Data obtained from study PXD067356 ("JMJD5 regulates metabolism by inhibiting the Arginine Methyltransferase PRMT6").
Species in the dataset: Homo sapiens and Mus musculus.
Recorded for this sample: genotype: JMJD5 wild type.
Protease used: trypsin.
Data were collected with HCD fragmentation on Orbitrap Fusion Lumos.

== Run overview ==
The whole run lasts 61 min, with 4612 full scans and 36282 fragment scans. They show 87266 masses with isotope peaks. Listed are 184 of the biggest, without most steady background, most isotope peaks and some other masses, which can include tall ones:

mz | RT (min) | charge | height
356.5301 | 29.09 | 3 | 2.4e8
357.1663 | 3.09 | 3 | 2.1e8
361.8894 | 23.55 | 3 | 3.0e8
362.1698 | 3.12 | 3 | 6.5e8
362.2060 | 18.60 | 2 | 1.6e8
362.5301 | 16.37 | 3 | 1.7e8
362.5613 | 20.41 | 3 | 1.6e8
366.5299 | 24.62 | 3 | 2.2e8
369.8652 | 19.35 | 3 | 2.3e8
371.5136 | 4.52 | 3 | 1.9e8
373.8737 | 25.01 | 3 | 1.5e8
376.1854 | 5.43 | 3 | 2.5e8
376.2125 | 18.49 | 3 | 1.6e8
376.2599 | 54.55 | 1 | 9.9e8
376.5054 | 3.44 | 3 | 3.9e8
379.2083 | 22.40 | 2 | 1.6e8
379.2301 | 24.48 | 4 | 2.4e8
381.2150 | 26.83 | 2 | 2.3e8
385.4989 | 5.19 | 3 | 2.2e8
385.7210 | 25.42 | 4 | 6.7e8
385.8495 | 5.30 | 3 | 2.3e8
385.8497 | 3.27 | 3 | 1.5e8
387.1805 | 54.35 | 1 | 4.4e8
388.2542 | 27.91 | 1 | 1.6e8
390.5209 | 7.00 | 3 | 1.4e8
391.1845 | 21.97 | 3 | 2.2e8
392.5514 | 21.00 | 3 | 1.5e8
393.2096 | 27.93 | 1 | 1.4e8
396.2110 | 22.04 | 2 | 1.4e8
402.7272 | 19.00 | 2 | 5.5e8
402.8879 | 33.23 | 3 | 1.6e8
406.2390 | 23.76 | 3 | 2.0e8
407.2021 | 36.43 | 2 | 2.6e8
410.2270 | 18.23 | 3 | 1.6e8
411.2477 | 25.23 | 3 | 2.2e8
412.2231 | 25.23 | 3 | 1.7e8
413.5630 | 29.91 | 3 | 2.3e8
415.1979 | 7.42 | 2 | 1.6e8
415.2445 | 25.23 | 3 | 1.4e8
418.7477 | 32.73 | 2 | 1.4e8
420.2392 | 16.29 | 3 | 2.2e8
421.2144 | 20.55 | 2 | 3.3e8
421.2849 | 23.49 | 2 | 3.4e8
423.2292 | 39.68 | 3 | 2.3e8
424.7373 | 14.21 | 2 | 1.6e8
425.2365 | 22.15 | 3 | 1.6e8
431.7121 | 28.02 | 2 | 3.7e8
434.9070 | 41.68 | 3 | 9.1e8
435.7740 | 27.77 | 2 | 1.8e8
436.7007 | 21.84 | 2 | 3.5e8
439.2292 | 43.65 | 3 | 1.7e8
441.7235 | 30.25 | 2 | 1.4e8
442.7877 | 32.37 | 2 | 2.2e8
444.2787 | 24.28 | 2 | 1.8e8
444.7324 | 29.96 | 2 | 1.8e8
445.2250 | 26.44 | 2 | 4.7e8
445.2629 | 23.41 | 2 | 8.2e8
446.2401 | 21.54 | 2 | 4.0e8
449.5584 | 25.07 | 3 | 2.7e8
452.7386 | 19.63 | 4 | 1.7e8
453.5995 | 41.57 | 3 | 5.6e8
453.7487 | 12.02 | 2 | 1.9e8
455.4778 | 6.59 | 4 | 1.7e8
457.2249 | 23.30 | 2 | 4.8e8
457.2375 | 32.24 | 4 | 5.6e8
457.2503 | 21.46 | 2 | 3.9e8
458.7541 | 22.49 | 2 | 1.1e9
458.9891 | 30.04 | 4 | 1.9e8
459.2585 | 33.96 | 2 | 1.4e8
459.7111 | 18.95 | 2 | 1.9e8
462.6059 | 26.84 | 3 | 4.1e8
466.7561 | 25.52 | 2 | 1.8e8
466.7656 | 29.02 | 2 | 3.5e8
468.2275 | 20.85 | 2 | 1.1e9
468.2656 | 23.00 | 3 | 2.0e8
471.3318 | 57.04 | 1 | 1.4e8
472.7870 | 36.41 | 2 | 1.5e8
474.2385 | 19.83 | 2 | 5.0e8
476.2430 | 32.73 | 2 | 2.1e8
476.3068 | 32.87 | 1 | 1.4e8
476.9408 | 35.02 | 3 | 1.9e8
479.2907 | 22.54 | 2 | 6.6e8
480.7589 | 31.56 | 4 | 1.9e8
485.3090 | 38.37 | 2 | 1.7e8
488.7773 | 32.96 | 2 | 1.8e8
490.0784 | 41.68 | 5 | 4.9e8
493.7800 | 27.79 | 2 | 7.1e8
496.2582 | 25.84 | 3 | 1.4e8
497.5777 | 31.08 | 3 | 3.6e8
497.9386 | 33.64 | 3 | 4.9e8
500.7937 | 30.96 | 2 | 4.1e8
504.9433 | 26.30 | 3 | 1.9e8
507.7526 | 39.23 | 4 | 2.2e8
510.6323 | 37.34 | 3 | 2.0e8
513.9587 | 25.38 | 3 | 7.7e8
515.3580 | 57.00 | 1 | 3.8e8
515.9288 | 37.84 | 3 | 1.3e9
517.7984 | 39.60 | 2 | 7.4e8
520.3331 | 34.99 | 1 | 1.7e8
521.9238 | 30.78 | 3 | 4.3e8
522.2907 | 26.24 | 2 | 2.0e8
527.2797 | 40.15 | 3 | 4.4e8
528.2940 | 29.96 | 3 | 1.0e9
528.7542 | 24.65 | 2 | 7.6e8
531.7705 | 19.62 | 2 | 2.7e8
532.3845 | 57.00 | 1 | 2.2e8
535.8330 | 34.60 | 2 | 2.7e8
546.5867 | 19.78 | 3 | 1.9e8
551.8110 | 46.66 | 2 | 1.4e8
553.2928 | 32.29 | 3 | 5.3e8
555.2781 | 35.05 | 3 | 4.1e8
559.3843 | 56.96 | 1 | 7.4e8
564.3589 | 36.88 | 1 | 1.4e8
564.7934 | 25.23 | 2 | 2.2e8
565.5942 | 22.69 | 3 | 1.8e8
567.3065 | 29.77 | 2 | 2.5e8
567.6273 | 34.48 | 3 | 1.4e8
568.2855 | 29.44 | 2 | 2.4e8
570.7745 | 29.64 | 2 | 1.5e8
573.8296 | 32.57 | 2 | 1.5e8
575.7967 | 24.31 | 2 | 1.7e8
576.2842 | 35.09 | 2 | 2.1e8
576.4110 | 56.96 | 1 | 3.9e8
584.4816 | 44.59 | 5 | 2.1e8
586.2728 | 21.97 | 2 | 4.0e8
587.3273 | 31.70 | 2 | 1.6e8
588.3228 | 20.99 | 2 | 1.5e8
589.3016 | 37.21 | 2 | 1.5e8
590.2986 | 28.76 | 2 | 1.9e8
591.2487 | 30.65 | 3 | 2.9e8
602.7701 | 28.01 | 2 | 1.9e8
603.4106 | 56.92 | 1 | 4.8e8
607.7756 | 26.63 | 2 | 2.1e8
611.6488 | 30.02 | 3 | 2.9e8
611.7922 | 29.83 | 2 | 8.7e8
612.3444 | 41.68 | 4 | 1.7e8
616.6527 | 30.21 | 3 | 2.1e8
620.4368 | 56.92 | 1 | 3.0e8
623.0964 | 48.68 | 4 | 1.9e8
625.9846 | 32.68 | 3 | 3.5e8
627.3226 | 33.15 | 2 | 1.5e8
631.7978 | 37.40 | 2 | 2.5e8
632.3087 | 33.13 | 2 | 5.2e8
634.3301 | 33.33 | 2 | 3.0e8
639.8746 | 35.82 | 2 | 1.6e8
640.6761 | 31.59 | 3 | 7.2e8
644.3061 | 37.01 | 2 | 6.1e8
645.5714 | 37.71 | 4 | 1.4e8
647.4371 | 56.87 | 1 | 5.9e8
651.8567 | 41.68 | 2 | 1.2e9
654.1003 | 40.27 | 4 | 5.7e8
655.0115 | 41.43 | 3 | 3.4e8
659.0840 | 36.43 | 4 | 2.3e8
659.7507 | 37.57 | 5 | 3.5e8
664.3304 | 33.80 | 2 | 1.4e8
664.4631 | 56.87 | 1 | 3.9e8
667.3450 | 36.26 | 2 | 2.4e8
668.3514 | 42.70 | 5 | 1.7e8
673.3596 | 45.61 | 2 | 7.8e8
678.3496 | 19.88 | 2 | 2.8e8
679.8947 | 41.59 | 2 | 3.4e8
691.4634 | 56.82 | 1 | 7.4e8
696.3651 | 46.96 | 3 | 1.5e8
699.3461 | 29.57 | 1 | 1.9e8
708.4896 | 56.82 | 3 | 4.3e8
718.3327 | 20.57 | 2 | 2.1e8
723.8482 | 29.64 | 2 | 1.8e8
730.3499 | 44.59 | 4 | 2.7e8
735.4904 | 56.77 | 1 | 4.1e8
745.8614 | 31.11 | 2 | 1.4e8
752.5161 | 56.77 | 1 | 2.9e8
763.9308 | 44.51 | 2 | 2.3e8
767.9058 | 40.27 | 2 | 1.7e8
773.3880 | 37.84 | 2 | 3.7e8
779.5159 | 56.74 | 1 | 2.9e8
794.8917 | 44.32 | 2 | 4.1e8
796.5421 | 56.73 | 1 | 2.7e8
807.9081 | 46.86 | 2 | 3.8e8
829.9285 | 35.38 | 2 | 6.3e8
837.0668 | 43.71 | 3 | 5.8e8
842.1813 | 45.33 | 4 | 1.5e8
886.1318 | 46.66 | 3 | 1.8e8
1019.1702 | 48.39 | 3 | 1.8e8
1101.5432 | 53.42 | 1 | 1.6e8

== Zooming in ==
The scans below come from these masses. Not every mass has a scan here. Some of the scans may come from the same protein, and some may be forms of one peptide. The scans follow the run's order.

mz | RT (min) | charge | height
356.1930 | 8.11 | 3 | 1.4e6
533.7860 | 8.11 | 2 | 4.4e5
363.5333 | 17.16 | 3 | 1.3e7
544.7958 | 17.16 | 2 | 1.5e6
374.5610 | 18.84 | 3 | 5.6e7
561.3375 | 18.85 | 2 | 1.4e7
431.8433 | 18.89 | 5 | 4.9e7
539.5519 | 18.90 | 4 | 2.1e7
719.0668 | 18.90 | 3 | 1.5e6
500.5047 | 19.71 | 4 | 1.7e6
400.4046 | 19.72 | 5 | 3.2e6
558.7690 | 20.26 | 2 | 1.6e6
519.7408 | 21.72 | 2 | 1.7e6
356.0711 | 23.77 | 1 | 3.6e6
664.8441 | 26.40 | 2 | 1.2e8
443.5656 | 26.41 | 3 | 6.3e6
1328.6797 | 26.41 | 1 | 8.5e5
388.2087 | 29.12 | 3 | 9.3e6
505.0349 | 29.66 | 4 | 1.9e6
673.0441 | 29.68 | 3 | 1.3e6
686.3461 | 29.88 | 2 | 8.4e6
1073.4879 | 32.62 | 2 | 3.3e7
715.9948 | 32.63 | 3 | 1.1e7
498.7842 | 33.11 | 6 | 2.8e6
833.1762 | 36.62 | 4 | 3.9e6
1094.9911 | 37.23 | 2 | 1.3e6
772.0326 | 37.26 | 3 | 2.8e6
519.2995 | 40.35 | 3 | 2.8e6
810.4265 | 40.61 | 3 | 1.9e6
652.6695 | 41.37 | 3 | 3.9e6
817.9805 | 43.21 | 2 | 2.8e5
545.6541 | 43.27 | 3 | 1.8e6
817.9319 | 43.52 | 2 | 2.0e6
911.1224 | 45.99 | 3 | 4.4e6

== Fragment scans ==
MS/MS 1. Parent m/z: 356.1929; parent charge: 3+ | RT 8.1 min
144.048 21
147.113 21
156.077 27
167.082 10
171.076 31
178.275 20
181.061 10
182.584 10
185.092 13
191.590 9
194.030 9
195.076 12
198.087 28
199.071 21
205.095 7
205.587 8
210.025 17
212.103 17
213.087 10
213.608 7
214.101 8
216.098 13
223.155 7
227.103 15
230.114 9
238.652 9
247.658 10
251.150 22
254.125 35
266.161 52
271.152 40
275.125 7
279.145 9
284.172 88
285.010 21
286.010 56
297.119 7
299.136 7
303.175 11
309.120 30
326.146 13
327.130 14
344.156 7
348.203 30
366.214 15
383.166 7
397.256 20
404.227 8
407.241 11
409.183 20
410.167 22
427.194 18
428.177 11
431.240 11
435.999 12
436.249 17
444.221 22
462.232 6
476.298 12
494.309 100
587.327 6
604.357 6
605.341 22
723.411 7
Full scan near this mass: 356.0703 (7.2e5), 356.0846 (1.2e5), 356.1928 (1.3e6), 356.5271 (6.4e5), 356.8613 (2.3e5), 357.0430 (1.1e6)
Peak assignments: 494.309 -> y4 | 284.172 -> y2 | 266.161 -> y2-H2O | 348.203 -> internal PLH | 198.087 -> b2-H2O | 605.341 -> y5-NH3 | 147.113 -> y1 | 199.071 -> b2-NH3 | 397.256 -> y3 | 427.194 -> b4-H2O | 327.130 -> b3-NH3 | 216.098 -> b2 | 326.146 -> b3-H2O | 476.298 -> y4-H2O | 303.175 -> y5-NH3++ | 428.177 -> b4-NH3 | 247.658 -> y4++ | 344.156 -> b3 | 723.411 -> y6
Likeliest peptide: QSQTQPLHK
Chance of being right: 99%

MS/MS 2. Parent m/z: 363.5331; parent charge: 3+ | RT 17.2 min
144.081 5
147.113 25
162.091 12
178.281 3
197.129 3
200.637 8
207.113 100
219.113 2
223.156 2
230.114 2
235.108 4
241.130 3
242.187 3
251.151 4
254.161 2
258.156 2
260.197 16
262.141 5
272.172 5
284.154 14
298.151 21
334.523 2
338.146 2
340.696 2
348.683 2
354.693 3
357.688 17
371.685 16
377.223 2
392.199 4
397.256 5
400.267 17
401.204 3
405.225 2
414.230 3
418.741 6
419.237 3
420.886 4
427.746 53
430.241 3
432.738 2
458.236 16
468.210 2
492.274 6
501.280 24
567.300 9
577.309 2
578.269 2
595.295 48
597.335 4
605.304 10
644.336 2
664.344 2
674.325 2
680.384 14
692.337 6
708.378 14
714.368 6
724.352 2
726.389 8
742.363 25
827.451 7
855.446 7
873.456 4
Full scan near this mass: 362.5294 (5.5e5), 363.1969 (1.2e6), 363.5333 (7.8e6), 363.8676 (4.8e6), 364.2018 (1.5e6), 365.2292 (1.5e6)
Peak assignments: 207.113 -> a2 | 427.746 -> y7++ | 147.113 -> y1 | 501.280 -> y8++ | 458.236 -> internal TRAE | 260.197 -> y2 | 492.274 -> y8-H2O++ | 692.337 -> b6 | 418.741 -> y7-H2O++ | 397.256 -> y3 | 251.151 -> internal HL | 597.335 -> y5 | 235.108 -> b2 | 242.187 -> y2-H2O | 419.237 -> y7-NH3++ | 664.344 -> a6 | 405.225 -> internal FTR | 223.156 -> internal HL-CO | 377.223 -> y6++ | 338.146 -> internal AEH | 258.156 -> internal TR | 334.523 -> y8+++ | 674.325 -> b6-H2O
Likeliest peptide: SFTRAEHLK
Chance of being right: 99%

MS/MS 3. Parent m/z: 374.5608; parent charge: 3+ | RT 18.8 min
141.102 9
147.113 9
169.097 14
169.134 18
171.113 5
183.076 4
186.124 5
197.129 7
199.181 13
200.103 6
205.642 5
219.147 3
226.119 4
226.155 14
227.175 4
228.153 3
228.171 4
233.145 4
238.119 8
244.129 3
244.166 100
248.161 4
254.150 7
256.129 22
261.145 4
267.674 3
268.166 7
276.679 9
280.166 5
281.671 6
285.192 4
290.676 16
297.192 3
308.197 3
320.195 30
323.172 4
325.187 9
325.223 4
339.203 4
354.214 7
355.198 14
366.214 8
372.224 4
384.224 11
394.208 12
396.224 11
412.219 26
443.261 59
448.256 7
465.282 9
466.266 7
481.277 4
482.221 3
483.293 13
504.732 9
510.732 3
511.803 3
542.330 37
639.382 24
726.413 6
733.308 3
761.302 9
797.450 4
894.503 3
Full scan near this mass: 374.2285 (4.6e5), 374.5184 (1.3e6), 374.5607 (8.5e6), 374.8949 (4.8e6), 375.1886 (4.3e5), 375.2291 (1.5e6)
Peak assignments: 244.166 -> y2 | 443.261 -> y4 | 542.330 -> y5 | 320.195 -> y6++ | 639.382 -> y6 | 256.129 -> internal PAS | 169.134 -> internal PV-CO | 290.676 -> b6++ | 355.198 -> y3-NH3 | 226.155 -> y2-H2O | 169.097 -> internal PA | 483.293 -> b5 | 396.224 -> internal PVAQ | 384.224 -> internal KPAS | 147.113 -> y1 | 141.102 -> internal PA-CO | 465.282 -> b5-H2O | 238.119 -> internal PAS-H2O | 268.166 -> internal PVA | 197.129 -> internal PV | 354.214 -> y3-H2O | 466.266 -> b5-NH3 | 726.413 -> y7 | 281.671 -> b6-H2O++ | 200.103 -> internal AQ | 171.113 -> internal VA | 228.171 -> b2 | 797.450 -> y8 | 372.224 -> y3 | 226.119 -> internal QP | 325.223 -> b3 | 233.145 -> b5-H2O++ | 297.192 -> internal KPA | 511.803 -> y10++ | 894.503 -> y9 | 308.197 -> b3-NH3
Likeliest peptide: VKPASPVAQPK
Chance of being right: 99%

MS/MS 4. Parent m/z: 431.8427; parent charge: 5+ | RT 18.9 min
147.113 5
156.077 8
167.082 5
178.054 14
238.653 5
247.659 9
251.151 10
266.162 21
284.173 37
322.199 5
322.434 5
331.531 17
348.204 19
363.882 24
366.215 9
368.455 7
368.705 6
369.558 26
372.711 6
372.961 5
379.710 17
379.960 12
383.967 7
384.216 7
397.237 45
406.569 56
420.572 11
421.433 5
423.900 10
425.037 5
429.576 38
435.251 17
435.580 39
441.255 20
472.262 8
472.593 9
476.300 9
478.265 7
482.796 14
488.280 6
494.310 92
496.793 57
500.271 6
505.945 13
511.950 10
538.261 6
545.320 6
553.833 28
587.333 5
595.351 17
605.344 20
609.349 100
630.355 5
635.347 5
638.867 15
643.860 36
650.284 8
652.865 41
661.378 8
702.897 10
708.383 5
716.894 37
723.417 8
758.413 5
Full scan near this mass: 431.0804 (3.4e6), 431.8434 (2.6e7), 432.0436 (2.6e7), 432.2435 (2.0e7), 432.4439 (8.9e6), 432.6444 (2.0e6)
Compared with scan 1, this peptide measures about 1088.62 Da heavier. Shared peaks include that scan's y1, y2, y4, y4++ and y6.
Peak assignments: 609.349 -> b10++ | 494.310 -> y4 | 496.793 -> b8++ | 406.569 -> b10+++ | 652.865 -> b11++ | 435.580 -> b11+++ | 284.173 -> y2 | 716.894 -> b12++ | 643.860 -> b11-H2O++ | 363.882 -> b9+++ | 266.162 -> y2-H2O | 605.344 -> y5-NH3 | 348.204 -> internal PLH | 331.531 -> b8+++ | 251.151 -> b2 | 511.950 -> b13+++ | 247.659 -> y4++ | 476.300 -> y4-H2O | 723.417 -> y6 | 478.265 -> b12+++ | 488.280 -> b8-NH3++ | 545.320 -> b9++ | 758.413 -> b13-H2O++ | 147.113 -> y1 | 708.383 -> b12-NH3++
Likeliest peptide: HLRQTRTVPQSQTQPLHK
Chance of being right: 99%

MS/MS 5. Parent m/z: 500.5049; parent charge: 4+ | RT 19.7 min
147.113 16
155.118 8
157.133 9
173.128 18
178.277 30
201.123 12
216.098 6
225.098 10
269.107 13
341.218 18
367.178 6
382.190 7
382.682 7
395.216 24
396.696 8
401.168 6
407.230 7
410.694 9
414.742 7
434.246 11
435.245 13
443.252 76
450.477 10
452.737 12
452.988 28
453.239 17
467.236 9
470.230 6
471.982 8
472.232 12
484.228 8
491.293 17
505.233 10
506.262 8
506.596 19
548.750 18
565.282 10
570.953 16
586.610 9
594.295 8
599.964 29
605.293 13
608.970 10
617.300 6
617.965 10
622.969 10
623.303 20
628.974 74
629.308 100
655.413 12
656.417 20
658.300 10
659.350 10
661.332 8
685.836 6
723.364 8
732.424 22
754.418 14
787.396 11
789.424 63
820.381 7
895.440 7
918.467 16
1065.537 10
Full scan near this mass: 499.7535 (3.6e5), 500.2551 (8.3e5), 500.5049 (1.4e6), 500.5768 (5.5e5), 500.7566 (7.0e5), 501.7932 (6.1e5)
Peak assignments: 629.308 -> y15+++ M+1 | 628.974 -> y15+++ | 789.424 -> y6 | 599.964 -> y14+++ | 395.216 -> y6++ | 173.128 -> a2 | 147.113 -> y1 | 570.953 -> y13+++ | 918.467 -> y7 | 605.293 -> b10++ | 472.232 -> y15++++ M+1 | 201.123 -> b2 | 787.396 -> y12++ | 1065.537 -> y8 | 617.965 -> b15+++ | 467.236 -> b8++ | 723.364 -> y11++ | 471.982 -> y15++++ | 407.230 -> y3
Likeliest peptide: LSSHQRSHFEPERPYK as its M+1 isotope
Chance of being right: 99%

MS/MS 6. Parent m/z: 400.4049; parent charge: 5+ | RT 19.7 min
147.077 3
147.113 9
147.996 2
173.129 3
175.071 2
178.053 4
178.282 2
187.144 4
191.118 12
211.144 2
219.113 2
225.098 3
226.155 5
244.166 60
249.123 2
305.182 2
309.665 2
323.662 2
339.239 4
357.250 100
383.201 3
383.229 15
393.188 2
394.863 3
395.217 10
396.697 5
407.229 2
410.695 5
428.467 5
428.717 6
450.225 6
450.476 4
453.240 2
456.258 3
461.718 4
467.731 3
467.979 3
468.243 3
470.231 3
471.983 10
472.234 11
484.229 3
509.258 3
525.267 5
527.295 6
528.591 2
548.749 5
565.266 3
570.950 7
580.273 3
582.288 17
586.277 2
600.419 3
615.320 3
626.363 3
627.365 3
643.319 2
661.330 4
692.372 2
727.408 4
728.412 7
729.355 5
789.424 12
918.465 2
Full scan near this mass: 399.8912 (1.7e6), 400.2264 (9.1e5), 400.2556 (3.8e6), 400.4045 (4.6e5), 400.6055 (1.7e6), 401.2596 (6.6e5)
Peak assignments: 789.424 -> y6 | 395.217 -> y6++ | 147.113 -> y1 | 570.950 -> y13+++ | 525.267 -> y12+++ | 173.129 -> a2 | 147.077 -> y2-NH3++ | 918.465 -> y7 | 407.229 -> y3 | 692.372 -> y5
Likeliest peptide: LSSHQRSHFEPERPYK
Chance of being right: 85%
Not ruled out: anything else, probability 15%
Probable co-eluting peptide: AGQTITVATHAK/3 at m/z 399.89, with 456.258 -> y4 | 527.295 -> y5 | 626.363 -> y6 | 727.408 -> y7

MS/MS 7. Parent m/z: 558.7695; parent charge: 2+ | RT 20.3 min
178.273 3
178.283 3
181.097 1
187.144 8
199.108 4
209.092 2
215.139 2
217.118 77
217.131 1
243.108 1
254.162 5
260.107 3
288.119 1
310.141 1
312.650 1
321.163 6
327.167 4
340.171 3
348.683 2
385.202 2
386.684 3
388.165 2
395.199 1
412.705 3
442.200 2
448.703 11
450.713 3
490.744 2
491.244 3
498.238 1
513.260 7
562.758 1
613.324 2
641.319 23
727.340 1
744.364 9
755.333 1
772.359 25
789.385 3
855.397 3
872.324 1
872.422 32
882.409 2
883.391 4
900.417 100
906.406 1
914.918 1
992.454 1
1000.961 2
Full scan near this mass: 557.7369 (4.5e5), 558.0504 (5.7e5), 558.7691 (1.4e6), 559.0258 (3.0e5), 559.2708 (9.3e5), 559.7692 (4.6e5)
Peak assignments: 900.417 -> b7 | 217.118 -> y2 | 872.422 -> a7 | 772.359 -> b6 | 641.319 -> b5 | 744.364 -> a6 | 513.260 -> b4 | 321.163 -> b5++ | 254.162 -> b2 | 199.108 -> y2-H2O | 883.391 -> b7-NH3 | 327.167 -> y3-H2O | 386.684 -> b6++ | 450.713 -> b7++ | 260.107 -> internal MQ | 385.202 -> b3 | 388.165 -> internal MQQ | 613.324 -> a5 | 442.200 -> b7-NH3++ | 882.409 -> b7-H2O | 755.333 -> b6-NH3 | 312.650 -> b5-NH3++
Likeliest peptide: RPMQQMQPT
Chance of being right: 99%

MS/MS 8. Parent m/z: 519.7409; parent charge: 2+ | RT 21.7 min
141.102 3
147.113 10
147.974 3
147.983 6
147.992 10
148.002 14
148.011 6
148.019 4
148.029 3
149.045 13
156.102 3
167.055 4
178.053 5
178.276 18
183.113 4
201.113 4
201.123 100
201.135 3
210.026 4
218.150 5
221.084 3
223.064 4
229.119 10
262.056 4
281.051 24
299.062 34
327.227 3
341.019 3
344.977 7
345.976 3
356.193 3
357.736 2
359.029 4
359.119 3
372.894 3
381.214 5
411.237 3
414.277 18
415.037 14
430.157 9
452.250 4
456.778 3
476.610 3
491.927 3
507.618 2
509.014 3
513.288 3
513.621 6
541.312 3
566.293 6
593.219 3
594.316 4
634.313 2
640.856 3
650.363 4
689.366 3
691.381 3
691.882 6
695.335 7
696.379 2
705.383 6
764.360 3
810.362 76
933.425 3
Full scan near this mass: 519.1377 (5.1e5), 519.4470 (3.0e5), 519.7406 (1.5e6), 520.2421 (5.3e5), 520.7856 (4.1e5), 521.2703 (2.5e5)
Peak assignments: 201.123 -> a2 | 810.362 -> y7 | 229.119 -> b2 | 147.113 -> y1 | 430.157 -> internal DENA | 695.335 -> y6 | 566.293 -> y5 | 218.150 -> y2 | 381.214 -> y3 | 452.250 -> y4 | 359.119 -> internal DEN
Likeliest peptide: DIDENAYAK
Chance of being right: 99%

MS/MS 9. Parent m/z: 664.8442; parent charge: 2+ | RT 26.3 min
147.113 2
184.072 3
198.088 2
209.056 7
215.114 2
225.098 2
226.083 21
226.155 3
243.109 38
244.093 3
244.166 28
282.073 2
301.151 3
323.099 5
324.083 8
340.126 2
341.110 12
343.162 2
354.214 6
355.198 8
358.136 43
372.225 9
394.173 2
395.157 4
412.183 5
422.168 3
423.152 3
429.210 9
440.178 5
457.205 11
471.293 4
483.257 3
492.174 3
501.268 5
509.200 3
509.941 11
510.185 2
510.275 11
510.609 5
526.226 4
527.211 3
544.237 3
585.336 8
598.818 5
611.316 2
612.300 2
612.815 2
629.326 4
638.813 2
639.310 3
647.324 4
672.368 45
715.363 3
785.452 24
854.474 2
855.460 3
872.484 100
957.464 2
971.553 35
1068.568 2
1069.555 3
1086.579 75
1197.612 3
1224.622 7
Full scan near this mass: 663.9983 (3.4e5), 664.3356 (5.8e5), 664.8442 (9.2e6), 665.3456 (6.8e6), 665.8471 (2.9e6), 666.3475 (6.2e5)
Peak assignments: 872.484 -> y8 | 1086.579 -> y10 | 672.368 -> y6 | 358.136 -> b3 | 243.109 -> b2 | 971.553 -> y9 | 244.166 -> y2 | 785.452 -> y7 | 226.083 -> b2-NH3 | 341.110 -> b3-NH3 | 457.205 -> b4 | 372.225 -> y3 | 429.210 -> a4 | 585.336 -> y5 | 355.198 -> y3-NH3 | 354.214 -> y3-H2O | 598.818 -> y11-H2O++ | 440.178 -> b4-NH3 | 471.293 -> y4 | 526.226 -> b5-H2O | 244.093 -> internal QD | 226.155 -> y2-H2O | 544.237 -> b5 | 301.151 -> internal SNV | 639.310 -> b6-H2O | 1197.612 -> y11-NH3 | 1069.555 -> y10-NH3 | 527.211 -> b5-NH3 | 855.460 -> y8-NH3 | 1068.568 -> y10-H2O | 340.126 -> b3-H2O | 957.464 -> b9 | 854.474 -> y8-H2O | 343.162 -> internal QDV | 147.113 -> y1 | 225.098 -> b2-H2O | 215.114 -> a2
Likeliest peptide: NQDVSISNVQPK
Chance of being right: 99%

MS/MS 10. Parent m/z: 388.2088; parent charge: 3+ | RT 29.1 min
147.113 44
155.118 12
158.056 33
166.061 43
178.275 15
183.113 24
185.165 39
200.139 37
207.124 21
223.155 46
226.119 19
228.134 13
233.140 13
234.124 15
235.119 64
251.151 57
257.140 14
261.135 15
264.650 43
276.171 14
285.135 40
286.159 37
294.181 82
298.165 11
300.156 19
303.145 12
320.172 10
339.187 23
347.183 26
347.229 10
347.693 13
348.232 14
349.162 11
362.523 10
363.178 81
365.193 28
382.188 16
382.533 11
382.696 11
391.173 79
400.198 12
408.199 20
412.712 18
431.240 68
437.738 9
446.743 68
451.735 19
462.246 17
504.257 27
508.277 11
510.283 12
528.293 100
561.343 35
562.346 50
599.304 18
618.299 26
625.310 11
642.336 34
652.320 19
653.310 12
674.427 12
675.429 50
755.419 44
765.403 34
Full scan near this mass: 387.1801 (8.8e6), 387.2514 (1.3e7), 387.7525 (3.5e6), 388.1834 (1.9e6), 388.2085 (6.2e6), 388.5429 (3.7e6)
Peak assignments: 528.293 -> y4 | 294.181 -> y2 | 391.173 -> b3-NH3 | 446.743 -> y7++ | 431.240 -> y3 | 755.419 -> y6 | 147.113 -> y1 | 264.650 -> y4++ | 642.336 -> y5 | 158.056 -> b1 | 365.193 -> internal HIN | 504.257 -> b4-NH3 | 618.299 -> b5-NH3 | 408.199 -> b3 | 462.246 -> internal HINP | 382.188 -> internal PHF | 276.171 -> y2-H2O | 510.283 -> y4-H2O | 382.533 -> p-NH3+++ | 625.310 -> y5-NH3 | 298.165 -> y7+++ | 349.162 -> internal NPH
Likeliest peptide: (carb)-NIHINPHFK
Chance of being right: 85%
Not ruled out: anything else, probability 15%

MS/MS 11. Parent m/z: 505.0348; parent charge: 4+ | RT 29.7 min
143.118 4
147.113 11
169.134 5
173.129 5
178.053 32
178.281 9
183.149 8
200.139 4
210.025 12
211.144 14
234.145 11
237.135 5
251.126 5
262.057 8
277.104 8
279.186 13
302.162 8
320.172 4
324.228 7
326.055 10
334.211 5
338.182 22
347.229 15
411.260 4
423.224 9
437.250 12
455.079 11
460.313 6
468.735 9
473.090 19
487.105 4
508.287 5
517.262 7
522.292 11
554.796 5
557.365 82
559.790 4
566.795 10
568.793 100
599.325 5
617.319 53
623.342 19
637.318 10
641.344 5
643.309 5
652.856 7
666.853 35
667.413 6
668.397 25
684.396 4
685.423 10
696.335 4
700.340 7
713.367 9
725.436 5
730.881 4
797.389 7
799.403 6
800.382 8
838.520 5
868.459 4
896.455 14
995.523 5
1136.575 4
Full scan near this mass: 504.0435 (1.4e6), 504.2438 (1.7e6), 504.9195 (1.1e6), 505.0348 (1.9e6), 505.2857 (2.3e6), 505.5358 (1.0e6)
Peak assignments: 568.793 -> b10++ | 557.365 -> y5 | 617.319 -> b11++ | 666.853 -> b12++ | 668.397 -> y6-NH3 | 338.182 -> b3 | 347.229 -> y3 | 211.144 -> internal PL | 279.186 -> y5++ | 437.250 -> b4 | 234.145 -> y2 | 147.113 -> y1 | 685.423 -> y6 | 183.149 -> internal PL-CO | 324.228 -> internal PLL | 667.413 -> y6-H2O | 460.313 -> y4 | 508.287 -> b5 | 173.129 -> a2 | 237.135 -> internal HV | 334.211 -> y6-H2O++ | 320.172 -> b3-H2O | 1136.575 -> b10 | 559.790 -> b10-H2O++ | 730.881 -> b13++ | 411.260 -> internal PLLS
Likeliest peptide: SLHVANTRQEPVQPLLSK
Chance of being right: 99%
Probable co-eluting peptide: NLRNTNYDVFEK/3 at m/z 504.92, with 423.224 -> y3 | 522.292 -> y4 | 599.325 -> b5 | 637.318 -> y5 | 713.367 -> b6 | 800.382 -> y6

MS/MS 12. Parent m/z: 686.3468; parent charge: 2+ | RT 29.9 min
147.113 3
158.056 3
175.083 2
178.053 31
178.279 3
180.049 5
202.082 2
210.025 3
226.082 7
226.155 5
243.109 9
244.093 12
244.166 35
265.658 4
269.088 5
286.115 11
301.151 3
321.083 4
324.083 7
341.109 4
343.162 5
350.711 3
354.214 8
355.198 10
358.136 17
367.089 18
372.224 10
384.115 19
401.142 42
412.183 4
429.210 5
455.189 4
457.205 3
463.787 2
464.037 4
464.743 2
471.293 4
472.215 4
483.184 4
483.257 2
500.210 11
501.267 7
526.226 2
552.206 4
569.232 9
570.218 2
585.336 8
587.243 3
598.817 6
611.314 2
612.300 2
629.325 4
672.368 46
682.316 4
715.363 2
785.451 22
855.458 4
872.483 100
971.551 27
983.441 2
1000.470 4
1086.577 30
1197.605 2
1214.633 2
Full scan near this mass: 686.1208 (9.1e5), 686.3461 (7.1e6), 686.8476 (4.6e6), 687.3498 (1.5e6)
Relative to scan 9, this peptide measures about 43.01 Da heavier. Shared peaks include scan 9's y3, y4, y5, y6, y7, y8, y9 and y10. Moved by the same mass: scan 9's b2 to 286.115, b3 to 401.142, b4 to 500.210, b5 to 587.243, b9 to 1000.470.
Peak assignments: 872.483 -> y8 | 672.368 -> y6 | 401.142 -> b3 | 244.166 -> y2 | 1086.577 -> y10 | 971.551 -> y9 | 785.451 -> y7 | 384.115 -> b3-NH3 | 244.093 -> internal QD | 286.115 -> b2 | 500.210 -> b4 | 372.224 -> y3 | 355.198 -> y3-NH3 | 569.232 -> b5-H2O | 585.336 -> y5 | 354.214 -> y3-H2O | 598.817 -> y11-H2O++ | 226.155 -> y2-H2O | 269.088 -> b2-NH3 | 343.162 -> internal QDV | 429.210 -> internal SNVQ | 472.215 -> a4 | 1000.470 -> b9 | 483.184 -> b4-NH3 | 855.458 -> y8-NH3 | 471.293 -> y4 | 682.316 -> b6-H2O | 158.056 -> b1 | 147.113 -> y1 | 301.151 -> internal SNV | 587.243 -> b5 | 570.218 -> b5-NH3 | 1214.633 -> y11 | 202.082 -> internal SN | 1197.605 -> y11-NH3 | 983.441 -> b9-NH3
Likeliest peptide: (carb)-NQDVSISNVQPK
Chance of being right: 85%
Not ruled out: anything else, probability 15%

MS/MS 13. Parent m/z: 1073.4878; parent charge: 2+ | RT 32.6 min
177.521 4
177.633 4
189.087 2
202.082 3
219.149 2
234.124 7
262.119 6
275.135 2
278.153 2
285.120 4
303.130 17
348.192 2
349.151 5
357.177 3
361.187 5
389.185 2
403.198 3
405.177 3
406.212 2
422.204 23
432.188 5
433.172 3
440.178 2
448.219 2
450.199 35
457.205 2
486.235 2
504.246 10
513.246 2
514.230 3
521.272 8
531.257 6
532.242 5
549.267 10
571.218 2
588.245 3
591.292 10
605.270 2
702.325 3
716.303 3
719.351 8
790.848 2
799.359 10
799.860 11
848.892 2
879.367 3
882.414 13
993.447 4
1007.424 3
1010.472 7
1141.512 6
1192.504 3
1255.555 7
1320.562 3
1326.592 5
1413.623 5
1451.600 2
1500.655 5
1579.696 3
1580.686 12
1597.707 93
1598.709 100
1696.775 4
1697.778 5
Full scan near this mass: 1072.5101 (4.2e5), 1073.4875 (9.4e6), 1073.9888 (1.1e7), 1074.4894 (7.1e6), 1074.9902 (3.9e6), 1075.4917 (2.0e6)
Peak assignments: 1598.709 -> y14 M+1 | 1597.707 -> y14 | 450.199 -> b4 | 422.204 -> a4 | 303.130 -> b3 | 882.414 -> y7 | 1580.686 -> y14-NH3 | 799.860 -> y14++ M+1 | 799.359 -> y14++ | 591.292 -> y5 | 549.267 -> b5 | 521.272 -> a5 | 719.351 -> y6 | 1255.555 -> y10 | 1010.472 -> y8 | 234.124 -> internal NF-CO | 262.119 -> internal NF | 1141.512 -> y9 | 531.257 -> b5-H2O | 1413.623 -> y12 | 361.187 -> internal NFV | 1326.592 -> y11 | 432.188 -> b4-H2O | 1697.778 -> y15 M+1 | 1500.655 -> y13 | 532.242 -> b5-NH3 | 349.151 -> internal SNF | 285.120 -> b3-H2O | 1696.775 -> y15 | 993.447 -> y8-NH3 | 1579.696 -> y14-H2O | 702.325 -> y6-NH3 | 588.245 -> internal PSSANM | 433.172 -> b4-NH3 | 202.082 -> internal SN | 275.135 -> a3 | 457.205 -> internal PSSAN | 406.212 -> y3 | 189.087 -> b2 | 790.848 -> y14-NH3++ | 278.153 -> y2 | 448.219 -> internal SNFV | 389.185 -> y3-NH3 | 848.892 -> y15++
Likeliest peptide: TSNFVPSSANMQYQGQQMK
Chance of being right: 99%

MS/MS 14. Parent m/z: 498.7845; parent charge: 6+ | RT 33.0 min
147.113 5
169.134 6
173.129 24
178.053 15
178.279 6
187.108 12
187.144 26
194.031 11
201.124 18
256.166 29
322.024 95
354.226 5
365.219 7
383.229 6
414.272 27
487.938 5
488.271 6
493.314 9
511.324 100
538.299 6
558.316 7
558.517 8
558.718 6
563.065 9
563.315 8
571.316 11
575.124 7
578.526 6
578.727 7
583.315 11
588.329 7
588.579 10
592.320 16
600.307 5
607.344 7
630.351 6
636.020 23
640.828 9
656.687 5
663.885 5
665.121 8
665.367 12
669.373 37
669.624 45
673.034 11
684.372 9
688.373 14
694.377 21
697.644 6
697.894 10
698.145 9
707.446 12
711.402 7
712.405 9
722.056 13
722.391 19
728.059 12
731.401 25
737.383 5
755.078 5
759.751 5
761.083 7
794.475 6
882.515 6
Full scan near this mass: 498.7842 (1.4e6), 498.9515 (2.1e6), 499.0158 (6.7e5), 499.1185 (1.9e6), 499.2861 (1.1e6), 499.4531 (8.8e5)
Peak assignments: 511.324 -> y5 | 256.166 -> y5++ | 414.272 -> y4 | 731.401 -> y15++ | 173.129 -> a2 | 636.020 -> y19+++ | 722.391 -> y15-H2O++ | 201.124 -> b2 | 707.446 -> y7 | 571.316 -> y17+++ | 761.083 -> b22+++ | 365.219 -> internal PPGI | 488.271 -> y15+++ M+1 | 794.475 -> y8 | 487.938 -> y15+++ | 354.226 -> y7++ | 147.113 -> y1
Likeliest peptide: VTLTR(me2)GGLQQPPHLPAGPHAHSPVPPGIK
Chance of being right: 30%
Not ruled out: anything else, probability 70%

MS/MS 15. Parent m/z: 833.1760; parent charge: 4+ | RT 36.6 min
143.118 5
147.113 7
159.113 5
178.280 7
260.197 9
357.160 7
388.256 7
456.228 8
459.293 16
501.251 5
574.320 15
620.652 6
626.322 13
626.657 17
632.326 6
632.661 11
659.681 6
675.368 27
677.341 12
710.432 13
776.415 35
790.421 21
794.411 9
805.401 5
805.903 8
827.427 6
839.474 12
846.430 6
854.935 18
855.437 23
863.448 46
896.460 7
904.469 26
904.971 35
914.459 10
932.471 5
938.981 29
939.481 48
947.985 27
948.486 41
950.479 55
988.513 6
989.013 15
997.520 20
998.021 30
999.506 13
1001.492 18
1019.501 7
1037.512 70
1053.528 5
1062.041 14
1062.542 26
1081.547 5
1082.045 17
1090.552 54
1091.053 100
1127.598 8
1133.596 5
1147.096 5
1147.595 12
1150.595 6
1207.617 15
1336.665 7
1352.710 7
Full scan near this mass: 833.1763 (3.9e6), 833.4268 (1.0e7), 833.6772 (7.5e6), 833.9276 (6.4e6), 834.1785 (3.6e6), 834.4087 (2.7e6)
Peak assignments: 1091.053 -> b19++ M+1 | 1037.512 -> y10 | 950.479 -> y9 | 1090.552 -> b19++ | 939.481 -> b16-H2O++ M+1 | 863.448 -> y8 | 948.486 -> b16++ M+1 | 776.415 -> y7 | 904.971 -> b15++ M+1 | 998.021 -> b17++ M+1 | 938.981 -> b16-H2O++ | 947.985 -> b16++ | 675.368 -> y6 | 904.469 -> b15++ | 1062.542 -> b18++ M+1 | 855.437 -> b14++ M+1 | 997.520 -> b17++ | 854.935 -> b14++ | 1082.045 -> b19-NH3++ | 459.293 -> y4 | 1207.617 -> y12 | 574.320 -> y5 | 989.013 -> b17-NH3++ | 1062.041 -> b18++ | 710.432 -> b6 | 999.506 -> b8 | 839.474 -> b7 | 1147.595 -> b20++ M+1 | 632.661 -> b16+++ M+1 | 260.197 -> y2 | 1127.598 -> b9 | 456.228 -> internal PC(cam)VV | 805.903 -> b13++ M+1 | 357.160 -> internal PC(cam)V | 1019.501 -> y10-H2O | 147.113 -> y1 | 1352.710 -> b11 | 388.256 -> y3 | 1336.665 -> y13 | 988.513 -> b17-H2O++ | 632.326 -> b16+++ | 1150.595 -> y11 | 1081.547 -> b19-H2O++ | 1053.528 -> y20++ | 805.401 -> b13++ | 1147.096 -> b20++ | 932.471 -> y9-H2O
Likeliest peptide: QNLRVVEC(cam)KPQPC(cam)VVSVEGLSSSTTDAQLK
Chance of being right: 99%

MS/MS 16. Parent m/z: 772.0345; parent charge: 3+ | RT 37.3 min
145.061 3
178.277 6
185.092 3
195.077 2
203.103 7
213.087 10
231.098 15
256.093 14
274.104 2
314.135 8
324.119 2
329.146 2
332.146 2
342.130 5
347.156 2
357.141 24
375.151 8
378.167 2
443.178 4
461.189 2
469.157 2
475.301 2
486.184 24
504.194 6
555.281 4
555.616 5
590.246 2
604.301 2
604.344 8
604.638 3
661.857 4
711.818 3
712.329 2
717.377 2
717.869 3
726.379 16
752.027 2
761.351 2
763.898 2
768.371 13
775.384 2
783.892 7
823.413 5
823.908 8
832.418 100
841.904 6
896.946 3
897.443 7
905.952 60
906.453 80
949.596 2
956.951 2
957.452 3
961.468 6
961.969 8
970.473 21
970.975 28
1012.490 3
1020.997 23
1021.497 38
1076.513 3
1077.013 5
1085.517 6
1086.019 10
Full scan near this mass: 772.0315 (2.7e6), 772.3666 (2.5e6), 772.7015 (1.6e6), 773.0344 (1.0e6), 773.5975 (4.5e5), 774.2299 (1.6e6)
Peak assignments: 832.418 -> y13++ | 906.453 -> y14++ M+1 | 905.952 -> y14++ | 1021.497 -> y16++ M+1 | 970.975 -> y15++ M+1 | 357.141 -> b3-H2O | 486.184 -> b4-H2O | 1020.997 -> y16++ | 970.473 -> y15++ | 726.379 -> y11++ | 231.098 -> internal ET | 256.093 -> b2-H2O | 1086.019 -> y17++ M+1 | 213.087 -> internal PD | 823.908 -> y13-NH3++ | 961.969 -> y15-NH3++ | 604.344 -> y9++ | 375.151 -> b3 | 203.103 -> internal ET-CO | 897.443 -> y14-NH3++ | 783.892 -> y12++ | 1085.517 -> y17++ | 504.194 -> b4 | 961.468 -> y15-H2O++ | 1077.013 -> y17-NH3++ | 342.130 -> internal PDE | 823.413 -> y13-H2O++ | 661.857 -> y10++ | 185.092 -> internal PD-CO | 145.061 -> b1 | 896.946 -> y14-H2O++ | 1076.513 -> y17-H2O++ | 1012.490 -> y16-NH3++ | 717.869 -> y11-NH3++ | 378.167 -> internal TEF | 347.156 -> a3 | 274.104 -> b2 | 949.596 -> y7 | 475.301 -> y7++ | 324.119 -> internal PDE-H2O | 717.377 -> y11-H2O++ | 775.384 -> y12-NH3++
Likeliest peptide: (carb)-TETEFPDEDEETRLYRLK
Chance of being right: 90%

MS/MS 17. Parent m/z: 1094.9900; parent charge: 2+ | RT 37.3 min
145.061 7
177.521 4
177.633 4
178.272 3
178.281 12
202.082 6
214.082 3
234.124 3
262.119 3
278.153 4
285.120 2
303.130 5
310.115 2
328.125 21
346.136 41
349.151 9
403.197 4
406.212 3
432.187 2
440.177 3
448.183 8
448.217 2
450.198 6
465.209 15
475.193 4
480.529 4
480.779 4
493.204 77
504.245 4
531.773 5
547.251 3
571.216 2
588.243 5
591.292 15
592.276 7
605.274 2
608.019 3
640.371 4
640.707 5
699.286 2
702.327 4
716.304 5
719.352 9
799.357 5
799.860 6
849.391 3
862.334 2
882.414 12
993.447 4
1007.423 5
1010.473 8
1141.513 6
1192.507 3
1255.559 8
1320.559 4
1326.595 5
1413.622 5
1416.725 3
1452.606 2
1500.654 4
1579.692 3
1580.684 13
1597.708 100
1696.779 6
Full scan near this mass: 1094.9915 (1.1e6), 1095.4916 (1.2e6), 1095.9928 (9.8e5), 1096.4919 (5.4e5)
Relative to scan 13, the neutral mass is about 43.00 Da heavier. Recurring here: scan 13's y9, y10, y11, y12, y13, y14, y14++ and y15. Shifted by that mass: scan 13's b3 to 346.136, b4 to 493.204, b5 to 592.276.
Peak assignments: 1597.708 -> y14 | 493.204 -> b4 | 346.136 -> b3 | 328.125 -> b3-H2O | 465.209 -> a4 | 591.292 -> y5 | 1580.684 -> b14-H2O | 882.414 -> y7 | 349.151 -> internal SNF | 719.352 -> y6 | 1255.559 -> y10 | 1010.473 -> y8 | 145.061 -> b1 | 592.276 -> b5 | 799.860 -> y14++ M+1 | 1141.513 -> y9 | 202.082 -> internal SN | 1696.779 -> y15 | 1413.622 -> y12 | 1326.595 -> y11 | 799.357 -> y14++ | 588.243 -> internal PSSANM | 993.447 -> y8-NH3 | 1500.654 -> y13 | 702.327 -> y6-NH3 | 475.193 -> b4-H2O | 278.153 -> y2 | 214.082 -> b2-H2O | 406.212 -> y3 | 1579.692 -> y14-H2O | 262.119 -> internal NF | 234.124 -> internal NF-CO | 448.217 -> internal SNFV
Likeliest peptide: (carb)-TSNFVPSSANMQYQGQQMK
Chance of being right: 90%

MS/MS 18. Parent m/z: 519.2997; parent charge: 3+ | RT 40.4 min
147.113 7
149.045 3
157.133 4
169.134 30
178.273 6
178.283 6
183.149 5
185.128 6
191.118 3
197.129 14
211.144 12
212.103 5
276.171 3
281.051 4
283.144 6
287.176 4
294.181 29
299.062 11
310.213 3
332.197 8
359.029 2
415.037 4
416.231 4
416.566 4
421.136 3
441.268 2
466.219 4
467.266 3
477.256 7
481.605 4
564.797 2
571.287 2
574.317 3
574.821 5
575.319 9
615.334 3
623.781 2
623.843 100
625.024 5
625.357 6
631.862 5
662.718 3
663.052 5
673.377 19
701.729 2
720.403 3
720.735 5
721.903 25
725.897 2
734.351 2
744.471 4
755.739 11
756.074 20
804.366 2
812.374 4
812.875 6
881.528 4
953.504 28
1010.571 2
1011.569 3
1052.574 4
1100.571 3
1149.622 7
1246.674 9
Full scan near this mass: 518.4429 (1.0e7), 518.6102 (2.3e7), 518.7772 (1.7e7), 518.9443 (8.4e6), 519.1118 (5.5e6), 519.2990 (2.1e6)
Peak assignments: 623.843 -> y11++ | 169.134 -> internal PV-CO | 294.181 -> y2 | 721.903 -> y13++ | 673.377 -> y12++ | 197.129 -> internal PV | 211.144 -> b2 | 575.319 -> y10++ | 1246.674 -> y11 | 147.113 -> y1 | 1149.622 -> y10 | 631.862 -> b12++ | 183.149 -> a2 | 416.566 -> y11+++ M+1 | 416.231 -> y11+++ | 481.605 -> y13+++ | 276.171 -> y2-H2O | 615.334 -> y11-NH3++ | 310.213 -> b3
Likeliest peptide: IPVPAERITLGDFK
Chance of being right: 90%

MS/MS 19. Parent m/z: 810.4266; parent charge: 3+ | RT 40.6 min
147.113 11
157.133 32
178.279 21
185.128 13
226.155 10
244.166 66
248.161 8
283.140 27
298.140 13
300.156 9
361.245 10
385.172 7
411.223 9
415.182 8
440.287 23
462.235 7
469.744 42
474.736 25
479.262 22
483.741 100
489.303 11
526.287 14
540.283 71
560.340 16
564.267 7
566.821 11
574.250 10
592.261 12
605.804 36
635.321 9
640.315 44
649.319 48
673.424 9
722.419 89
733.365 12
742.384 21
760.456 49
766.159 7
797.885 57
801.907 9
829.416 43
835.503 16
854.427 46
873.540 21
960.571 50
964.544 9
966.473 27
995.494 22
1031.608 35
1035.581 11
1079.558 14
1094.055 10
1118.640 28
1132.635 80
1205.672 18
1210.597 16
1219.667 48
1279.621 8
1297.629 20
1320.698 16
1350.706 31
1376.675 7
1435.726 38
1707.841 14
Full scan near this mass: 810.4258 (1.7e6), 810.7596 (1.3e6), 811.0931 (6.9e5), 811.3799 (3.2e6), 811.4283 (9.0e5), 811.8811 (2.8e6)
Peak assignments: 483.741 -> b8++ | 722.419 -> y7 | 1132.635 -> y11 | 540.283 -> b9++ | 244.166 -> y2 | 797.885 -> b14++ | 649.319 -> b11++ | 1219.667 -> y12 | 854.427 -> b15++ | 640.315 -> b11-H2O++ | 829.416 -> b7 | 605.804 -> b10++ | 1350.706 -> y13 | 283.140 -> internal PGQ | 966.473 -> b8 | 474.736 -> b8-H2O++ | 440.287 -> y4 | 479.262 -> internal PGQPV | 995.494 -> b18++ | 742.384 -> b6 | 1297.629 -> b11 | 1210.597 -> b10 | 835.503 -> y8 | 1079.558 -> b9 | 1707.841 -> b15 | 298.140 -> internal PAE | 733.365 -> b13++ | 147.113 -> y1 | 1035.581 -> y10 | 566.821 -> y11++ | 226.155 -> y2-H2O | 964.544 -> y9 | 411.223 -> internal PAEI | 1279.621 -> b11-H2O | 1376.675 -> b12-H2O | 385.172 -> internal SPAE
Likeliest peptide: (carb)-VSRNLESHLMSPAEIPGQPVPK
Chance of being right: 30%
Not ruled out: anything else, probability 70%

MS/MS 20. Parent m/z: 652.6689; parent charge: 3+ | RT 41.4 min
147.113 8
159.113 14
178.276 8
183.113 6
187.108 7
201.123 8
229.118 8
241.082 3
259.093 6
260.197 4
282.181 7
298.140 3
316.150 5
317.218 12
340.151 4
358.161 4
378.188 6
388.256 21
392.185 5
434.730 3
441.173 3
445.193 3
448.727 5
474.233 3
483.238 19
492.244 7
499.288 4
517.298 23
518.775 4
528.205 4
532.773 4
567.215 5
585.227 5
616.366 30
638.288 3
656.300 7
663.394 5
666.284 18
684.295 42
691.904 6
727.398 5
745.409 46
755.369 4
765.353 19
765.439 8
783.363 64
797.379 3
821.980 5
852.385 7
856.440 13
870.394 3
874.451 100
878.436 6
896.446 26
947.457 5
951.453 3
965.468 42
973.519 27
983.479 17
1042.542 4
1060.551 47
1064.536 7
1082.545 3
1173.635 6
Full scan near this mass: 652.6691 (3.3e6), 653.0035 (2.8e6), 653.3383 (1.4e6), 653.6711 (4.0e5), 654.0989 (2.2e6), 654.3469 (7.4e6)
Peak assignments: 874.451 -> y8 | 783.363 -> b8 | 1060.551 -> y10 | 745.409 -> y7 | 684.295 -> b7 | 965.468 -> b10-H2O | 616.366 -> y6 | 973.519 -> y9 | 896.446 -> b9 | 517.298 -> y5 | 388.256 -> y4 | 765.353 -> b8-H2O | 483.238 -> b10-H2O++ | 666.284 -> b7-H2O | 983.479 -> b10 | 159.113 -> y3++ | 856.440 -> y8-H2O | 317.218 -> y3 | 229.118 -> internal VE | 201.123 -> internal LS | 147.113 -> y1 | 1064.536 -> b11-H2O | 656.300 -> a7 | 187.108 -> internal SV | 492.244 -> b10++ | 1173.635 -> y11 | 183.113 -> internal LS-H2O | 878.436 -> b9-H2O | 259.093 -> internal EE | 727.398 -> y7-H2O | 316.150 -> internal SVE | 585.227 -> b6 | 392.185 -> b8++ | 448.727 -> b9++ | 567.215 -> b6-H2O | 1042.542 -> y10-H2O | 260.197 -> y2 | 532.773 -> b11-H2O++ | 499.288 -> y5-H2O | 755.369 -> a8 | 340.151 -> internal VEE-H2O | 358.161 -> internal VEE | 528.205 -> b5 | 298.140 -> internal SVE-H2O | 241.082 -> internal EE-H2O | 441.173 -> b4 | 1082.545 -> b11 | 445.193 -> internal SVEE
Likeliest peptide: ESSHSGVVLSVEEVEAGLK
Chance of being right: 99%

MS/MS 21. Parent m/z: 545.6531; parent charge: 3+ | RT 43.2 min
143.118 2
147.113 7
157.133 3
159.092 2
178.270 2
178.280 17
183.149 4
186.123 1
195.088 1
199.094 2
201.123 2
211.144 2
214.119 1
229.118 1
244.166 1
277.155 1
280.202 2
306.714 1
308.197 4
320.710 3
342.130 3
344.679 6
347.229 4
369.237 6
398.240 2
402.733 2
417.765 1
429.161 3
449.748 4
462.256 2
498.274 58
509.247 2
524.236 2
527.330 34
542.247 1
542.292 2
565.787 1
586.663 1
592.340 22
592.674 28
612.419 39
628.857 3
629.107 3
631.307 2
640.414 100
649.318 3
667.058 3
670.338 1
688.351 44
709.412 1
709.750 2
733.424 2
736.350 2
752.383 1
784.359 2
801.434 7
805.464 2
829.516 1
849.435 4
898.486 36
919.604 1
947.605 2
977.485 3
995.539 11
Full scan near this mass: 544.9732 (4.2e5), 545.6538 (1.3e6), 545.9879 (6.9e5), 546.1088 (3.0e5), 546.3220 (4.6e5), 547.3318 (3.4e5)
Peak assignments: 640.414 -> b6 | 498.274 -> y9++ | 688.351 -> y6 | 612.419 -> a6 | 898.486 -> y8 | 527.330 -> b5 | 995.539 -> y9 | 147.113 -> y1 | 801.434 -> y7 | 369.237 -> b7++ | 344.679 -> y6++ | 183.149 -> internal LP-CO | 449.748 -> y8++ | 308.197 -> internal LPP | 347.229 -> y3 | 342.130 -> internal PED | 649.318 -> internal PPLPED | 429.161 -> internal PEDS | 320.710 -> b6++ | 462.256 -> y4 | 947.605 -> b9 | 211.144 -> internal LP | 201.123 -> internal SI | 670.338 -> y6-H2O | 919.604 -> a9 | 542.247 -> internal PEDSI | 417.765 -> b8++
Likeliest peptide: RSILGLPPLPEDSIK
Chance of being right: 99%

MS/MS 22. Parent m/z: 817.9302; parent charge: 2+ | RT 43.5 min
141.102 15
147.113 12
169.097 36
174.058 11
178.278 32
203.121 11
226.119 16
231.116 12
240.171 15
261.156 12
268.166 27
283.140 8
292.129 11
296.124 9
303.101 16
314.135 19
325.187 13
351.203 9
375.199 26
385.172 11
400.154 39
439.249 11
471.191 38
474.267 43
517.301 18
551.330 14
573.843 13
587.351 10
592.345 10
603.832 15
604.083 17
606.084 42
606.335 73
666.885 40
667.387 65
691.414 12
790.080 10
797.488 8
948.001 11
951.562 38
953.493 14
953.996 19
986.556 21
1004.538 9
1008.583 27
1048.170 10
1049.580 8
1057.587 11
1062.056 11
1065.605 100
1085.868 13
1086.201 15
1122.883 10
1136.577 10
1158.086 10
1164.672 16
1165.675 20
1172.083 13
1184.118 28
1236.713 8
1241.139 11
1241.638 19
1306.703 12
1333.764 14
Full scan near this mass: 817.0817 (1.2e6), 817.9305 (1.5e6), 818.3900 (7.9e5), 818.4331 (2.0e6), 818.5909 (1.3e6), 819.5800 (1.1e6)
Peak assignments: 1065.605 -> y11 | 474.267 -> y4 | 666.885 -> y14++ | 400.154 -> b3 | 471.191 -> b4 | 951.562 -> y9 | 1008.583 -> y10 | 268.166 -> internal PAV | 375.199 -> y3 | 1165.675 -> y12 M+1 | 303.101 -> b2 | 1164.672 -> y12 | 325.187 -> internal PAVG | 261.156 -> y2 | 147.113 -> y1 | 174.058 -> b1 | 587.351 -> y5 | 797.488 -> y7
Likeliest peptide: (ac)-MEPAVGGPGPLIVNNK
Chance of being right: 99%

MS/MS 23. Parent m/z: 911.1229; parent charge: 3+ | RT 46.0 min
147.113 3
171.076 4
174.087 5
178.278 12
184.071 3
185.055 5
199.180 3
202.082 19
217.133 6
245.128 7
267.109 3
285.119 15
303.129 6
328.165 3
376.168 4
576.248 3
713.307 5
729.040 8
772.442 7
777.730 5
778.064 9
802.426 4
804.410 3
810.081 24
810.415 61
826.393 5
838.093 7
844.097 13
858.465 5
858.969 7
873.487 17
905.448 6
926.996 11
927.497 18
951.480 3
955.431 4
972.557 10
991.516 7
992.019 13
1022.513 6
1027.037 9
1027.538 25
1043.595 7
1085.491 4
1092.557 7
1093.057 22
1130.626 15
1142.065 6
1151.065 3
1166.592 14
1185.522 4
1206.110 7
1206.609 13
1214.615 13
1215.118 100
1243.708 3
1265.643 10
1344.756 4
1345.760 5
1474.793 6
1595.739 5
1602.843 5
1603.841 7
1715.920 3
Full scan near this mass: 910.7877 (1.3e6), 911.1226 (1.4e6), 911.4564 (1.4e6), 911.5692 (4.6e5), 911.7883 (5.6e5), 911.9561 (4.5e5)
Peak assignments: 1215.118 -> y21++ M+1 | 810.415 -> y21+++ M+1 | 1027.538 -> y18++ M+1 | 810.081 -> y21+++ | 1093.057 -> y19++ M+1 | 202.082 -> b2 | 927.497 -> y16++ M+1 | 873.487 -> y7 | 285.119 -> b3-H2O | 1130.626 -> y10 | 1214.615 -> y21++ | 1206.609 -> y21-NH3++ M+1 | 992.019 -> y17++ M+1 | 926.996 -> y16++ | 972.557 -> y8 | 1027.037 -> y18++ | 1043.595 -> y9 | 1603.841 -> y14 M+1 | 991.516 -> y17++ | 772.442 -> y6 | 1092.557 -> y19++ | 858.969 -> y15++ M+1 | 1206.110 -> y21-NH3++ | 303.129 -> b3 | 185.055 -> b2-NH3 | 1602.843 -> y14 | 174.087 -> a2 | 1345.760 -> y12 M+1 | 858.465 -> y15++ | 713.307 -> internal PFMAEH | 1085.491 -> b20-NH3++ | 376.168 -> internal PFM | 1344.756 -> y12 | 576.248 -> internal PFMAE | 1715.920 -> y15 | 184.071 -> b2-H2O | 1243.708 -> y11 | 147.113 -> y1
Likeliest peptide: NSTPFMAEHLEETLSAVTNNRQLK as its M+1 isotope
Chance of being right: 99%

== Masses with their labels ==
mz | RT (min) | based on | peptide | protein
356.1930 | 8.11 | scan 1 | QSQTQPLHK | RBM33
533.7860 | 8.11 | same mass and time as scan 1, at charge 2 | QSQTQPLHK | RBM33
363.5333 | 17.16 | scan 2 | SFTRAEHLK | ZXDC (or a close relative)
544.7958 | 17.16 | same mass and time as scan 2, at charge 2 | SFTRAEHLK | ZXDC (or a close relative)
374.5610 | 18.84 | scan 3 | VKPASPVAQPK | RBM33
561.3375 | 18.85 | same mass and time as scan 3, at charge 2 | VKPASPVAQPK | RBM33
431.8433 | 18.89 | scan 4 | HLRQTRTVPQSQTQPLHK | RBM33
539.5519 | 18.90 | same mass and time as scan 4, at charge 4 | HLRQTRTVPQSQTQPLHK | RBM33
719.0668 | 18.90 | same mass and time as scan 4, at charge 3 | HLRQTRTVPQSQTQPLHK | RBM33
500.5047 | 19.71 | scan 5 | LSSHQRSHFEPERPYK as its M+1 isotope | ZXDC
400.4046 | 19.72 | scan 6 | LSSHQRSHFEPERPYK | ZXDC
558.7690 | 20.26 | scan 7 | RPMQQMQPT | RBM33
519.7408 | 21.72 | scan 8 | DIDENAYAK | PSMD2
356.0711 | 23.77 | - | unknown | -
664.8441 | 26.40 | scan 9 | NQDVSISNVQPK | RBM33
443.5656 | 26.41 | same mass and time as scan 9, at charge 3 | NQDVSISNVQPK | RBM33
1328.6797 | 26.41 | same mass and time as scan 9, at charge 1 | NQDVSISNVQPK | RBM33
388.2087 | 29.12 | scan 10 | (carb)-NIHINPHFK | RBM33
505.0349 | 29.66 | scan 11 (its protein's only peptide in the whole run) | SLHVANTRQEPVQPLLSK | FAM110A (rests on one peptide)
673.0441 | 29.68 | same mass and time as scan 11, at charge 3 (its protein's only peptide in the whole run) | SLHVANTRQEPVQPLLSK | FAM110A (rests on one peptide)
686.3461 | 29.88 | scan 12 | (carb)-NQDVSISNVQPK | RBM33
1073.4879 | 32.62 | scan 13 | TSNFVPSSANMQYQGQQMK | RBM33
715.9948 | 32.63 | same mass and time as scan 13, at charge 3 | TSNFVPSSANMQYQGQQMK | RBM33
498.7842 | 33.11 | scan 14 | VTLTR(me2)GGLQQPPHLPAGPHAHSPVPPGIK (only a guess) | RBM33, if the peptide is right
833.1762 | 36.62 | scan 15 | QNLRVVEC(cam)KPQPC(cam)VVSVEGLSSSTTDAQLK | RBM33
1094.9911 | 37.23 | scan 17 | (carb)-TSNFVPSSANMQYQGQQMK | RBM33
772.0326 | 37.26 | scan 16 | (carb)-TETEFPDEDEETRLYRLK | RBM33
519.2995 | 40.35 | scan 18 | IPVPAERITLGDFK | DVL2
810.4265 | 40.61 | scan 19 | (carb)-VSRNLESHLMSPAEIPGQPVPK (only a guess) | EIF4ENIF1, if the peptide is right
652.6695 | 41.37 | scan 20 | ESSHSGVVLSVEEVEAGLK | EIF4ENIF1
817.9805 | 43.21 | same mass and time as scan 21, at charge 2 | RSILGLPPLPEDSIK | STRIP1
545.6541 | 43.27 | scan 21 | RSILGLPPLPEDSIK | STRIP1
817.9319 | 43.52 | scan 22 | (ac)-MEPAVGGPGPLIVNNK | STRIP1
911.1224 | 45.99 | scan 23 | NSTPFMAEHLEETLSAVTNNRQLK as its M+1 isotope | EIF4ENIF1

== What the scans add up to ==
- Scans 1, 3, 4, 7, 9, 10, 12, 13, 15, 16 and 17: 9 peptides of RNA-binding protein 33 (RBM33, Q96EV2). These scans cover residues 384-392, 693-701, 761-771, 776-793, 878-908, 912-929 and 1086-1115 of its 1170 residues. Scan 14 may belong here too.
- Scans 2, 5 and 6: 2 peptides of Zinc finger protein ZXDC (ZXDC, Q2QGD7). These scans cover residues 283-298 and 398-406 of its 858 residues. 1 of the peptides could also come from a close relative.
- Scans 20 and 23: 2 peptides of Eukaryotic translation initiation factor 4E transporter (EIF4ENIF1, Q9NRA8). These scans cover residues 425-443 and 453-476 of its 985 residues. Scan 19 may belong here too.
- Scans 21 and 22: 2 peptides of Striatin-interacting protein 1 (STRIP1, Q5VSL9). These scans cover residues 1-16 and 312-326 of its 837 residues.